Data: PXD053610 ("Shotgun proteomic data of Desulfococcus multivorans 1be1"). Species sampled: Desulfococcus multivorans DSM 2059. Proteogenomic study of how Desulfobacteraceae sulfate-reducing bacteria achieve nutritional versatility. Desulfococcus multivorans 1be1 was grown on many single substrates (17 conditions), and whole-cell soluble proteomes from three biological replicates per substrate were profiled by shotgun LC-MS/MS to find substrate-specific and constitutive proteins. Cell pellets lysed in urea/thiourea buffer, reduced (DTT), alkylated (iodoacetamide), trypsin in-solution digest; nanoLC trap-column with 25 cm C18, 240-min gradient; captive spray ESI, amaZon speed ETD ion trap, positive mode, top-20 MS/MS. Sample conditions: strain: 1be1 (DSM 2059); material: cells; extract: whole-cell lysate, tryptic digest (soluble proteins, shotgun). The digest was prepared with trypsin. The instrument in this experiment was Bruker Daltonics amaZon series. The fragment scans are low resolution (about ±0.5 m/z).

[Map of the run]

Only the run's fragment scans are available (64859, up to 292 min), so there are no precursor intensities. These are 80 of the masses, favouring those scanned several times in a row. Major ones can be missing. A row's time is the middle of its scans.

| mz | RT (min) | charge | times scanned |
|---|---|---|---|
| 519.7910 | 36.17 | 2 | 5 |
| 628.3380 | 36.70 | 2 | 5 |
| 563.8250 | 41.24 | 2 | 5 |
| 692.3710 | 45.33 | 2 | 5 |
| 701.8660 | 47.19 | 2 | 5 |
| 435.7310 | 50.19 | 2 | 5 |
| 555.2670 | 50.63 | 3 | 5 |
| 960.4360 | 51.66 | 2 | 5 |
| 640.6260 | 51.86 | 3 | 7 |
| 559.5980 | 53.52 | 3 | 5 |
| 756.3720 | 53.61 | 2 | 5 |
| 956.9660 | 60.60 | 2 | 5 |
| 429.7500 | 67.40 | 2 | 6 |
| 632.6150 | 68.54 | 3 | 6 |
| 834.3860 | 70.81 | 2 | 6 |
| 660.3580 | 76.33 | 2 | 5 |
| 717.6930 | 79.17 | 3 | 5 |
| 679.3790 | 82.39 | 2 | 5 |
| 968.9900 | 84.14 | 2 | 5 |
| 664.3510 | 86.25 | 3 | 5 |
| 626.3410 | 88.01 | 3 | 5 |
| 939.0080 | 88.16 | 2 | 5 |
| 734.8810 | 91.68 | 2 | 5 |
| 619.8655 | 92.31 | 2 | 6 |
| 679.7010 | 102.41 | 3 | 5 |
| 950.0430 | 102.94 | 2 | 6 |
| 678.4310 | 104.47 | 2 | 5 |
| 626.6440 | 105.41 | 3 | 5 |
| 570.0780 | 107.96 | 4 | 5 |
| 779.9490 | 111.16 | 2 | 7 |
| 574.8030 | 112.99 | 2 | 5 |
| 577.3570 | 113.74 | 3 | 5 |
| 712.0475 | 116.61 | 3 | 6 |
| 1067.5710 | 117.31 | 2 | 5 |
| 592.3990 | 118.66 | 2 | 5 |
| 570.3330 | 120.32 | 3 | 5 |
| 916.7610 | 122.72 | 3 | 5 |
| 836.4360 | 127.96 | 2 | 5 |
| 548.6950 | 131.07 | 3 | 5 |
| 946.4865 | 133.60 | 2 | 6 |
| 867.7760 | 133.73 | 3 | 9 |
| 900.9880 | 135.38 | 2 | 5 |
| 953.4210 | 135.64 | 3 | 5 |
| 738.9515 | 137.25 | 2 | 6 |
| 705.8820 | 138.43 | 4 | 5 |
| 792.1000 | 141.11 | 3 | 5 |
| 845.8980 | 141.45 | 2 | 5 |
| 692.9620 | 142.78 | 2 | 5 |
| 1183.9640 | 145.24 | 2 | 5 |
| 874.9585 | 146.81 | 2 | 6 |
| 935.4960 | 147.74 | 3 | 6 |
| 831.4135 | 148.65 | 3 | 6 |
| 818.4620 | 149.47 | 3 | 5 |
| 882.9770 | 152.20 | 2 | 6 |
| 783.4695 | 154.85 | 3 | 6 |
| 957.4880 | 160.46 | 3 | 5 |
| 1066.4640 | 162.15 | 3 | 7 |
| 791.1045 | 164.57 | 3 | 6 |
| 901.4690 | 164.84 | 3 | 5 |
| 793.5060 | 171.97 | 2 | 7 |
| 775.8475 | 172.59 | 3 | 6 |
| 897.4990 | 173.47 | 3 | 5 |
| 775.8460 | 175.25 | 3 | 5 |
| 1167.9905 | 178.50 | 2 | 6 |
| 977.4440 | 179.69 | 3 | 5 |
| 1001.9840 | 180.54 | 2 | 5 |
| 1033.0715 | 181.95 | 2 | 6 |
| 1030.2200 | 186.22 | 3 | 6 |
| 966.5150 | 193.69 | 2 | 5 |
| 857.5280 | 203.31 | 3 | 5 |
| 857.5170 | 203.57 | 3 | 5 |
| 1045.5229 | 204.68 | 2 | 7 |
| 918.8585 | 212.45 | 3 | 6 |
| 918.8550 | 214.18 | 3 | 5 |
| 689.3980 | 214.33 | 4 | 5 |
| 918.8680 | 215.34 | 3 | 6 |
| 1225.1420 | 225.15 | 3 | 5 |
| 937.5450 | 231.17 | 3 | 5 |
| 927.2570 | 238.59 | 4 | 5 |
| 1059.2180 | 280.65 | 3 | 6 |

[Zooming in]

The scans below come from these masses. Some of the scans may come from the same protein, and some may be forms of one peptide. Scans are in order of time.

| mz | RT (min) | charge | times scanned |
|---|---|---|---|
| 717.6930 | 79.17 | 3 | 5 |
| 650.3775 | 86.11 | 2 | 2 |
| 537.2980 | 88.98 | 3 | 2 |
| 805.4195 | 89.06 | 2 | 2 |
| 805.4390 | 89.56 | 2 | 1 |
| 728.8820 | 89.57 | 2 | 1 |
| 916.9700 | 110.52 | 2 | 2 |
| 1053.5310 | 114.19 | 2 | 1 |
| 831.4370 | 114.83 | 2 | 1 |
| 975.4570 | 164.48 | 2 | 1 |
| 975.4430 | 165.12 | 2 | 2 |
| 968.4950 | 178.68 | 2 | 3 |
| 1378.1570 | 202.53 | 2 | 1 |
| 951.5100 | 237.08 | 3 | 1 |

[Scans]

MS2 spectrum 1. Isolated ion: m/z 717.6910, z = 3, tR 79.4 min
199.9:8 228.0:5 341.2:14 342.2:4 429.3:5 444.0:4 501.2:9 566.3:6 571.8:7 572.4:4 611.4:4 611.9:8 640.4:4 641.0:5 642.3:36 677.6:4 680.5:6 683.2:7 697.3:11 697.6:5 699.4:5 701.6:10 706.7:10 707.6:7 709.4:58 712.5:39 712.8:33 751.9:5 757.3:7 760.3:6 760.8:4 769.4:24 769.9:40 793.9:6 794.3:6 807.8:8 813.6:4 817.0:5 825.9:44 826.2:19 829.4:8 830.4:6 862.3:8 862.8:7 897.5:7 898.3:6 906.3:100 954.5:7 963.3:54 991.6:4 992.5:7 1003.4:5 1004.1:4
Suggested sequence: NLLC[Carbamidomethyl]LSGDHQQFGDHPNAK, probability 99%
Peaks accounted for: 429.3 [y4], 566.3 [y5], 697.3 [y12^2], 769.4 [y14^2], 825.9 [y15^2], 906.3 [y16^2], 642.3 [y17^3], 341.2 [b3], 501.2 [b4], 701.6 [b6]

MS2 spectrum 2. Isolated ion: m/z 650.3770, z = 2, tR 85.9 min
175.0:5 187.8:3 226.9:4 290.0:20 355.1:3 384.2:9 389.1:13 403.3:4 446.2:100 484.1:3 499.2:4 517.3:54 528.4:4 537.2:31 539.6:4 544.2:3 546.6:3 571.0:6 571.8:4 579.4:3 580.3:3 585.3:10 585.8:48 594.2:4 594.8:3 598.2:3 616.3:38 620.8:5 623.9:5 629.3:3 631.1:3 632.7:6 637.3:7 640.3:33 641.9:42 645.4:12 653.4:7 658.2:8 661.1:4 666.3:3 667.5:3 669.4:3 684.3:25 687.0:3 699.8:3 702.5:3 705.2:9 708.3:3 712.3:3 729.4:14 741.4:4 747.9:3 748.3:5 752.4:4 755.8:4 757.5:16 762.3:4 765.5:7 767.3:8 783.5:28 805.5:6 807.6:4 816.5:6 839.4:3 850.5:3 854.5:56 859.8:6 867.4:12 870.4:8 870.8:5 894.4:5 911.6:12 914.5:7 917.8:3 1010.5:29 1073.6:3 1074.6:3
Suggested sequence: ILQESLVAGVDR, probability 99%
Peaks accounted for: 175.0 [y1], 290.0 [y2], 389.1 [y3], 446.2 [y4], 517.3 [y5], 616.3 [y6], 729.4 [y7], 816.5 [y8], 1073.6 [y10], 537.2 [y10^2], 355.1 [b3], 684.3 [b6], 783.5 [b7], 854.5 [b8], 911.6 [b9], 1010.5 [b10], 499.2 [y5-H2O], 598.2 [y6-H2O], 666.3 [b6-H2O], 765.5 [b7-H2O], 894.4 [b9-NH3]

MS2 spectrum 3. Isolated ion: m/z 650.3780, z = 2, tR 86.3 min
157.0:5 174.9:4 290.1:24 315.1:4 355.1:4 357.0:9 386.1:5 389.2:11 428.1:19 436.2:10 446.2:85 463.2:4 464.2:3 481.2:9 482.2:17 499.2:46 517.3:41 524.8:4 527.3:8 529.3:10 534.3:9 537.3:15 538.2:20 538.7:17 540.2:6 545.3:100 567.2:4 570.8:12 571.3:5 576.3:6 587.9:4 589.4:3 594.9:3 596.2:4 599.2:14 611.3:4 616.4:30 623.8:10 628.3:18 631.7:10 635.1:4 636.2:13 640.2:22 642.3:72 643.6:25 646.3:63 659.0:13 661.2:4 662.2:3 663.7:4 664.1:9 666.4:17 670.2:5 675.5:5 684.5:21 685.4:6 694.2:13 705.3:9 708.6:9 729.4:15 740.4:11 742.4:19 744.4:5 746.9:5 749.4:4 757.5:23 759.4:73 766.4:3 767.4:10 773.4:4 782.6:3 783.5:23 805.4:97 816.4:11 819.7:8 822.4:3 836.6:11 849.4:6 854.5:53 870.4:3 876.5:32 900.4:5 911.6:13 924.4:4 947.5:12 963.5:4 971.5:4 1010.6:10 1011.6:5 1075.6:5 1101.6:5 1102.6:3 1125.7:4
The same precursor as scan 2 and at about the same time. Recurring here: that scan's y2, y3, y4, y5, y6, y7, y8 and y10^2.
Suggested sequence: ILQESLVAGVDR, probability 99%
Peaks accounted for: 290.1 [y2], 389.2 [y3], 446.2 [y4], 517.3 [y5], 616.4 [y6], 729.4 [y7], 816.4 [y8], 537.3 [y10^2], 355.1 [b3], 571.3 [b5], 684.5 [b6], 783.5 [b7], 854.5 [b8], 911.6 [b9], 1010.6 [b10], 1125.7 [b11], 666.4 [b6-H2O], 766.4 [b7-NH3], 836.6 [b8-H2O], 642.3 [prec-NH3^2], 685.4 [b6 M+1], 1011.6 [b10 M+1]

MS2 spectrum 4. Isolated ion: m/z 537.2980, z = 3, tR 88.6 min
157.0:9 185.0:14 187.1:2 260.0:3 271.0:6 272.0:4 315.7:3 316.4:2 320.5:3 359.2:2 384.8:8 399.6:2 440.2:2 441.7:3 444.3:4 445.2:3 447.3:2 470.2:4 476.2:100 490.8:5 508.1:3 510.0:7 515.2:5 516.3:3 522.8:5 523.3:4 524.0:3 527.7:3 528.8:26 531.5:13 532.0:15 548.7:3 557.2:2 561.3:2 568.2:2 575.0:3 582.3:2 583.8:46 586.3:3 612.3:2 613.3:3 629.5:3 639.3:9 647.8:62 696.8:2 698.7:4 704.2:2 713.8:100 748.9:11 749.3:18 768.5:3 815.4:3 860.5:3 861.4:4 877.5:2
Suggested sequence: LAMQADVLGASAHGIR, probability 99%
Peaks accounted for: 768.5 [y8], 384.8 [y8^2], 490.8 [y10^2], 583.8 [y12^2], 647.8 [y13^2], 713.8 [y14^2], 476.2 [y14^3], 749.3 [y15^2], 185.0 [b2], 444.3 [b4], 515.2 [b5], 612.3 [b6-H2O], 613.3 [b6-NH3], 157.0 [y1-H2O or a2], 639.3 [y13-H2O^2 or y13-NH3^2], 531.5 [prec-H2O^3]

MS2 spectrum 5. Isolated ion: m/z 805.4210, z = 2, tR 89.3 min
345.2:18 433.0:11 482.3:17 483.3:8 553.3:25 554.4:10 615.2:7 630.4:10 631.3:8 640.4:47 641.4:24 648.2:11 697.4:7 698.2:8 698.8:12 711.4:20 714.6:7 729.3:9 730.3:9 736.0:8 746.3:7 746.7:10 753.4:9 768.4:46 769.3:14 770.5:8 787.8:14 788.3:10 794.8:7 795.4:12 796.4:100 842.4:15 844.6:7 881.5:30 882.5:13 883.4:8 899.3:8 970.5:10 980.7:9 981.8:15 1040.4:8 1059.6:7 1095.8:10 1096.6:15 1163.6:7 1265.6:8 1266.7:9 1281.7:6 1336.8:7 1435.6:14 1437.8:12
Suggested sequence: LAMQADVLGASAHGIR, probability 99%
Peaks accounted for: 345.2 [y3], 482.3 [y4], 553.3 [y5], 640.4 [y6], 711.4 [y7], 768.4 [y8], 980.7 [y10], 630.4 [b6], 729.3 [b7], 842.4 [b8], 899.3 [b9], 970.5 [b10], 1265.6 [b13], 1435.6 [b15], 1040.4 [b11-NH3], 881.5 [y9 or b9-H2O], 796.4 [prec-H2O^2], 554.4 [y5 M+1], 641.4 [y6 M+1], 769.3 [y8 M+1]

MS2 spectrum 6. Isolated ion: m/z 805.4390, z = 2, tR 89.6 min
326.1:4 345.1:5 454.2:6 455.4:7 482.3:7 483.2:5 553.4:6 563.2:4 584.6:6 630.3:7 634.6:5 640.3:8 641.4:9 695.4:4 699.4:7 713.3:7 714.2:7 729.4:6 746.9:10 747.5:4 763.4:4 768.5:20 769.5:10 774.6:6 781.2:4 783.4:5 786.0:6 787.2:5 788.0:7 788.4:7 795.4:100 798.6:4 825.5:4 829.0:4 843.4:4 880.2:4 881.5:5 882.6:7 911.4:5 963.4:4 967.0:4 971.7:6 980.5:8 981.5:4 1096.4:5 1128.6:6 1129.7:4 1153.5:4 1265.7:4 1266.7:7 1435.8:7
Same precursor as scan 5 and at about the same time. Recurring here: scan 5's b7, b13, b15, y3, y4, y5, y6 and y8.
Suggested sequence: LAMQADVLGASAHGIR, probability 99%
Peaks accounted for: 345.1 [y3], 482.3 [y4], 553.4 [y5], 640.3 [y6], 768.5 [y8], 630.3 [b6], 729.4 [b7], 1128.6 [b12], 1265.7 [b13], 1435.8 [b15], 825.5 [b8-NH3], 882.6 [b9-NH3], 769.5 [y8 M+1], 1129.7 [b12 M+1]

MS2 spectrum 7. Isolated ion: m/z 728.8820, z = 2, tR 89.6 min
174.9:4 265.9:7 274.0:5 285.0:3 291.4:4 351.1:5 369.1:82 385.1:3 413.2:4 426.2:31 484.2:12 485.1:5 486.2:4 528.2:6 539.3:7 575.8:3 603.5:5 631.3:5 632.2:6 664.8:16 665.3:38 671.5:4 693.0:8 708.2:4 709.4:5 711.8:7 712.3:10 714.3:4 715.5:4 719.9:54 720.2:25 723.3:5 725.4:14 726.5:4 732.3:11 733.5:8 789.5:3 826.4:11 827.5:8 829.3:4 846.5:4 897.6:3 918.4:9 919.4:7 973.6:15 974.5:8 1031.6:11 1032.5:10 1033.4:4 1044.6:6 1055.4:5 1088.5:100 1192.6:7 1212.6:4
Suggested sequence: AGHFAFTGELGPPR, probability 99%
Peaks accounted for: 369.1 [y3], 426.2 [y4], 539.3 [y5], 725.4 [y7], 826.4 [y8], 973.6 [y9], 1044.6 [y10], 665.3 [y12^2], 413.2 [b4], 484.2 [b5], 631.3 [b6], 732.3 [b7], 789.5 [b8], 918.4 [b9], 1031.6 [b10], 1088.5 [b11], 351.1 [y3-H2O], 714.3 [b7-H2O], 719.9 [prec-H2O^2], 726.5 [y7 M+1], 974.5 [y9 M+1]

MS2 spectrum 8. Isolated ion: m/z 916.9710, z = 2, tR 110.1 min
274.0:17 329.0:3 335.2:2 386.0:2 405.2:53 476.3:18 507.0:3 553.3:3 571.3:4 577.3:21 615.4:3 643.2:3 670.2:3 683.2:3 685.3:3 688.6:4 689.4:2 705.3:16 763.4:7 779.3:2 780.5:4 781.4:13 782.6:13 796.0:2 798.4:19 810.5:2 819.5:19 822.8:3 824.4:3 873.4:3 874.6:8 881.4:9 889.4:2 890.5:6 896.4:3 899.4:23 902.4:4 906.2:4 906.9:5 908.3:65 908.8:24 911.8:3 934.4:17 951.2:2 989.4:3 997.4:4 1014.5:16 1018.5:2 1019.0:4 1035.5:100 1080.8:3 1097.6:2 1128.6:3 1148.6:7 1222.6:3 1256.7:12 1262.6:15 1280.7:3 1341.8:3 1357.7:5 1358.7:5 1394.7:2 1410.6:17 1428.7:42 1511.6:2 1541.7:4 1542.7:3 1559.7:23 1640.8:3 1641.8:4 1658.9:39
Suggested sequence: GLVDSVNITDNQTAMVR, probability 99%
Peaks accounted for: 274.0 [y2], 405.2 [y3], 476.3 [y4], 577.3 [y5], 705.3 [y6], 819.5 [y7], 934.4 [y8], 1035.5 [y9], 1148.6 [y10], 1262.6 [y11], 571.3 [b6], 685.3 [b7], 798.4 [b8], 899.4 [b9], 1014.5 [b10], 1128.6 [b11], 1256.7 [b12], 1357.7 [b13], 1428.7 [b14], 1559.7 [b15], 1658.9 [b16], 1018.5 [y9-NH3], 553.3 [b6-H2O], 780.5 [b8-H2O], 781.4 [b8-NH3], 881.4 [b9-H2O], 997.4 [b10-NH3], 1410.6 [b14-H2O], 1541.7 [b15-H2O], 1640.8 [b16-H2O], 1641.8 [b16-NH3], 908.3 [prec-H2O^2], 908.8 [prec-NH3^2]

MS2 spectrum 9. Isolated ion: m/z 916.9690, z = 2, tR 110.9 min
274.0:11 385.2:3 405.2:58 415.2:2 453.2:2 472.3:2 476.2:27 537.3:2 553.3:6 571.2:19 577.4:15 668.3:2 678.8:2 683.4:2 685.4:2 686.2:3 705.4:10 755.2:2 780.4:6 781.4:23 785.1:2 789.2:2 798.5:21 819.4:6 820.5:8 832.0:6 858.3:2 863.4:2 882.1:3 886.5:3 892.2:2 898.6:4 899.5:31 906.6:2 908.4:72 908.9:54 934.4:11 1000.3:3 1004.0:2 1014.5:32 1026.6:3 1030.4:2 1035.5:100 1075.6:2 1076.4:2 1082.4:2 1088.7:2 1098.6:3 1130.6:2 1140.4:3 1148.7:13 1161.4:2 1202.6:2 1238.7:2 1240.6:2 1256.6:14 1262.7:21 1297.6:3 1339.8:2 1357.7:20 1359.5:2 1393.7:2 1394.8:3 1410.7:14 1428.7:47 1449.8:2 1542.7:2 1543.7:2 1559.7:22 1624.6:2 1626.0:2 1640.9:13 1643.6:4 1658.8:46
Same precursor as scan 8. The peaks in common include that scan's y4, y5, y6, y7, y8, y9, y10 and y11.
Suggested sequence: GLVDSVNITDNQTAMVR, probability 99%
Peaks accounted for: 274.0 [y2], 405.2 [y3], 476.2 [y4], 577.4 [y5], 705.4 [y6], 819.4 [y7], 934.4 [y8], 1035.5 [y9], 1148.7 [y10], 1262.7 [y11], 832.0 [y15^2], 385.2 [b4], 472.3 [b5], 571.2 [b6], 685.4 [b7], 798.5 [b8], 899.5 [b9], 1014.5 [b10], 1256.6 [b12], 1357.7 [b13], 1428.7 [b14], 1559.7 [b15], 1658.8 [b16], 1130.6 [y10-H2O], 553.3 [b6-H2O], 668.3 [b7-NH3], 780.4 [b8-H2O], 781.4 [b8-NH3], 1410.7 [b14-H2O], 1542.7 [b15-NH3], 1640.9 [b16-H2O], 908.9 [prec-NH3^2], 1543.7 [b15-NH3 M+1]

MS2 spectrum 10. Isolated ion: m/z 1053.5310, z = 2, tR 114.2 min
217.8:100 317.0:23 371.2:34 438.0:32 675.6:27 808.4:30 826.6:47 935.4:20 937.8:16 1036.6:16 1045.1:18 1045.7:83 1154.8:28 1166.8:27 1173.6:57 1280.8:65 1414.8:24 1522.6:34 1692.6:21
Suggested sequence: VVTVQGEIDETPYTVTGVAK, probability 90%
Peaks accounted for: 217.8 [y2], 317.0 [y3], 675.6 [y7], 935.4 [y9], 1036.6 [y10], 1280.8 [y12], 1522.6 [y14], 826.6 [b8], 808.4 [b8-H2O], 1414.8 [b13-NH3], 371.2 [a4]

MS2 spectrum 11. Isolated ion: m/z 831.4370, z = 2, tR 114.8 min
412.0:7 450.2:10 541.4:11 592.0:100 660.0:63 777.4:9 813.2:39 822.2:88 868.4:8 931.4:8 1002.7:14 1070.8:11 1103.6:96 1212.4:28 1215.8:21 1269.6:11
Suggested sequence: SGATIETPEALAAFQR, probability 90%
Peaks accounted for: 450.2 [y3], 592.0 [y5], 1002.7 [y9], 1103.6 [y10], 660.0 [b7], 1212.4 [b13], 412.0 [b5-H2O], 541.4 [b6-H2O], 868.4 [b9-H2O], 822.2 [prec-H2O^2]

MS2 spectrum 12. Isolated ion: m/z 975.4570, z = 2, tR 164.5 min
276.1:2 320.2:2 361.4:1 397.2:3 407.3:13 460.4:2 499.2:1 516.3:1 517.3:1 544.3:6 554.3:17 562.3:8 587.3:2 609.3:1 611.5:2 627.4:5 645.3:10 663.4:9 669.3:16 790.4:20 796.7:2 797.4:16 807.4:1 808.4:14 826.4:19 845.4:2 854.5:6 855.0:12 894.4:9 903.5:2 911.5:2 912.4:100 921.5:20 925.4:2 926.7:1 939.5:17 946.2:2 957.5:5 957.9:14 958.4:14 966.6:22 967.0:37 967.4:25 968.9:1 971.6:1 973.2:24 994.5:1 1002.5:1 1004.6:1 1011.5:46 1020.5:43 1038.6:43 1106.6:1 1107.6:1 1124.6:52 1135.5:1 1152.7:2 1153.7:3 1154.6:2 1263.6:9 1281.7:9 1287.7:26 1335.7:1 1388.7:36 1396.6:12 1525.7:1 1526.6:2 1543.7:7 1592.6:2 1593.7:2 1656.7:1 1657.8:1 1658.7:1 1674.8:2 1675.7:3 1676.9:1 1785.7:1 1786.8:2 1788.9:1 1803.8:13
Suggested sequence: EIDGFTYLVNEDFMEK, probability 99%
Peaks accounted for: 276.1 [y2], 407.3 [y3], 554.3 [y4], 669.3 [y5], 912.4 [y7], 1011.5 [y8], 1124.6 [y9], 1287.7 [y10], 1388.7 [y11], 854.5 [y14^2], 562.3 [b5], 663.4 [b6], 826.4 [b7], 939.5 [b8], 1038.6 [b9], 1152.7 [b10], 1281.7 [b11], 1396.6 [b12], 1543.7 [b13], 1674.8 [b14], 1803.8 [b15], 894.4 [y7-H2O], 845.4 [y14-H2O^2], 397.2 [b4-H2O], 544.3 [b5-H2O], 645.3 [b6-H2O], 808.4 [b7-H2O], 921.5 [b8-H2O], 1020.5 [b9-H2O], 1263.6 [b11-H2O], 1526.6 [b13-NH3], 966.6 [prec-H2O^2], 967.4 [prec-NH3^2]

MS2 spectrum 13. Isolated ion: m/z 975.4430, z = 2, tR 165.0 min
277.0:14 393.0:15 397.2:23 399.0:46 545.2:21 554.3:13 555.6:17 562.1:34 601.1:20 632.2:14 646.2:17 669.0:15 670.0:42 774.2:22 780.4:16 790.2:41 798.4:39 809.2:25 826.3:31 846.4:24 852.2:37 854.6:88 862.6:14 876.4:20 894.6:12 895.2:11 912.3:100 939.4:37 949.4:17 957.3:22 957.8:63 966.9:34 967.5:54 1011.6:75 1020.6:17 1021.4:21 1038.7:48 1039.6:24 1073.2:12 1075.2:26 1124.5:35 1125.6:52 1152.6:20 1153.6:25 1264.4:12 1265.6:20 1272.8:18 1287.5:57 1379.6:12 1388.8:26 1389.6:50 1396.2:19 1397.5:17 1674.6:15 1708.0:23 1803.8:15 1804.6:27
The same precursor as scan 12. Recurring here: that scan's y4, y5, y7, y8, y9, y10, y11 and y14^2.
Suggested sequence: EIDGFTYLVNEDFMEK, probability 99%
Peaks accounted for: 554.3 [y4], 669.0 [y5], 798.4 [y6], 912.3 [y7], 1011.6 [y8], 1124.5 [y9], 1287.5 [y10], 1388.8 [y11], 854.6 [y14^2], 562.1 [b5], 826.3 [b7], 939.4 [b8], 1038.7 [b9], 1152.6 [b10], 1674.6 [b14], 780.4 [y6-H2O], 895.2 [y7-NH3], 397.2 [b4-H2O], 1020.6 [b9-H2O], 1264.4 [b11-NH3], 1379.6 [b12-NH3], 1803.8 [b15 or y15-NH3], 966.9 [prec-H2O^2], 1039.6 [b9 M+1]

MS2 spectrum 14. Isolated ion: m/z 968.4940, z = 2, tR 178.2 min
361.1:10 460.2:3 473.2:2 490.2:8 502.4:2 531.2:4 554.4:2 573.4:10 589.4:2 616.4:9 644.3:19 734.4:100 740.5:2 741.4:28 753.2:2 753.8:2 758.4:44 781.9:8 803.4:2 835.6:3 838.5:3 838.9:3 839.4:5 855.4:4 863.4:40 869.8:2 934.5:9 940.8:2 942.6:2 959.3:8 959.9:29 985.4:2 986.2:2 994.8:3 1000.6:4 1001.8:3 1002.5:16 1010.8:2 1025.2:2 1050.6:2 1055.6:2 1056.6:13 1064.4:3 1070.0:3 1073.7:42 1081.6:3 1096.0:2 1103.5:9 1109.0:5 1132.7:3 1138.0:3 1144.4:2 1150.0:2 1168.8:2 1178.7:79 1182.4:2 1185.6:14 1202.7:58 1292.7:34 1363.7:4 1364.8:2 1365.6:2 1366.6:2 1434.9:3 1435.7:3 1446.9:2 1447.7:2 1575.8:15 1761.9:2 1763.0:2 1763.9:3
Suggested sequence: IFIGAAANPFAEPFEWR, probability 99%
Peaks accounted for: 361.1 [y2], 490.2 [y3], 734.4 [y5], 863.4 [y6], 934.5 [y7], 1081.6 [y8], 1178.7 [y9], 1292.7 [y10], 1363.7 [y11], 1434.9 [y12], 781.9 [y14^2], 502.4 [b5], 573.4 [b6], 644.3 [b7], 758.4 [b8], 855.4 [b9], 1002.5 [b10], 1073.7 [b11], 1202.7 [b12], 1446.9 [b14], 1575.8 [b15], 1761.9 [b16], 740.5 [b8-H2O], 741.4 [b8-NH3], 985.4 [b10-NH3], 1055.6 [b11-H2O], 1056.6 [b11-NH3], 1185.6 [b12-NH3], 616.4 [a7], 959.3 [prec-H2O^2], 1364.8 [y11 M+1], 1435.7 [y12 M+1], 1447.7 [b14 M+1], 1763.0 [b16 M+1]

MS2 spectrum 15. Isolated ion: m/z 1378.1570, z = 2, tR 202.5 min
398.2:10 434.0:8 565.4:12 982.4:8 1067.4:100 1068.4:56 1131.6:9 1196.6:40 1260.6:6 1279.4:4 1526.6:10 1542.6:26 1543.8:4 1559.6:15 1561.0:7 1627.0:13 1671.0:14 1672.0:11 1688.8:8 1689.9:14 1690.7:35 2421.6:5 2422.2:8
Suggested sequence: MSSWAASLIAIEEGLEPNYQMVC[Carbamidomethyl]R, probability 90%
Peaks accounted for: 434.0 [y3], 565.4 [y4], 1067.4 [y8], 1196.6 [y9], 1131.6 [b11], 1260.6 [b12], 1559.6 [b15], 1688.8 [b16], 1671.0 [b16-H2O], 1068.4 [y8 M+1], 1672.0 [b16-H2O M+1]

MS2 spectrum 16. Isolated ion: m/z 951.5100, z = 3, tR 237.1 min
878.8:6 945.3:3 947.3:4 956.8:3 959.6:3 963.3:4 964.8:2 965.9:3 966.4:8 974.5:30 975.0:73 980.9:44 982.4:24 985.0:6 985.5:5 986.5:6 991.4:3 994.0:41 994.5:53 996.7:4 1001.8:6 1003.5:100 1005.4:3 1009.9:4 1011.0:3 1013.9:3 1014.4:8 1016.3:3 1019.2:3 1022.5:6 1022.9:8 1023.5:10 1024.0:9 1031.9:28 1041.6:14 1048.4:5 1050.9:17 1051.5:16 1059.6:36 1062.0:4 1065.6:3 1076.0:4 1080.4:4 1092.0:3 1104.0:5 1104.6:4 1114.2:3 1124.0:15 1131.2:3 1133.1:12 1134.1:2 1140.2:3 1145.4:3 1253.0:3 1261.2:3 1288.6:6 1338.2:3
Suggested sequence: unknown

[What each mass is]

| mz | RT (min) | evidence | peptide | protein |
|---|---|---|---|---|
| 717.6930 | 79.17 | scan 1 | NLLC[Carbamidomethyl]LSGDHQQFGDHPNAK | Methylenetetrahydrofolate reductase (S7TNZ8) |
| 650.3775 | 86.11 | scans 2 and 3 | ILQESLVAGVDR | argJ |
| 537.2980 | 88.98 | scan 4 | LAMQADVLGASAHGIR | Methylenetetrahydrofolate reductase (S7TNZ8) |
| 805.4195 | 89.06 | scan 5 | LAMQADVLGASAHGIR | Methylenetetrahydrofolate reductase (S7TNZ8) |
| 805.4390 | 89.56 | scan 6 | LAMQADVLGASAHGIR | Methylenetetrahydrofolate reductase (S7TNZ8) |
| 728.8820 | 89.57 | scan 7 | AGHFAFTGELGPPR | Methylenetetrahydrofolate reductase (S7TNZ8) |
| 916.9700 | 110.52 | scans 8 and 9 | GLVDSVNITDNQTAMVR | Methylenetetrahydrofolate reductase (S7TNZ8) |
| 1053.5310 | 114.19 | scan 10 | VVTVQGEIDETPYTVTGVAK | argJ |
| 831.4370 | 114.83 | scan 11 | SGATIETPEALAAFQR | argJ |
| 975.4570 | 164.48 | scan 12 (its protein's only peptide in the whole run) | EIDGFTYLVNEDFMEK | HesB/YadR/YfhF-family protein (S7TQ84) (rests on one peptide) |
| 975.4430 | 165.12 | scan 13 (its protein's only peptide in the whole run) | EIDGFTYLVNEDFMEK | HesB/YadR/YfhF-family protein (S7TQ84) (rests on one peptide) |
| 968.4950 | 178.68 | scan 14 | IFIGAAANPFAEPFEWR | Methylenetetrahydrofolate reductase (S7TNZ8) |
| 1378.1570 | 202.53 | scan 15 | MSSWAASLIAIEEGLEPNYQMVC[Carbamidomethyl]R | Methylenetetrahydrofolate reductase (S7TNZ8) |
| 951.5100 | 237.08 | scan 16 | unknown | - |

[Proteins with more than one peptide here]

- Scans 1, 4, 5, 6, 7, 8, 9, 14 and 15: 6 peptides of Methylenetetrahydrofolate reductase (dsmv_0357, S7TNZ8). These scans cover residues 13-26, 42-82, 87-121 and 156-172 of its 313 residues.
- Scans 2, 3, 10 and 11: 3 peptides of Arginine biosynthesis bifunctional protein ArgJ (argJ, S7V301). These scans cover residues 152-171, 197-208 and 233-248 of its 394 residues.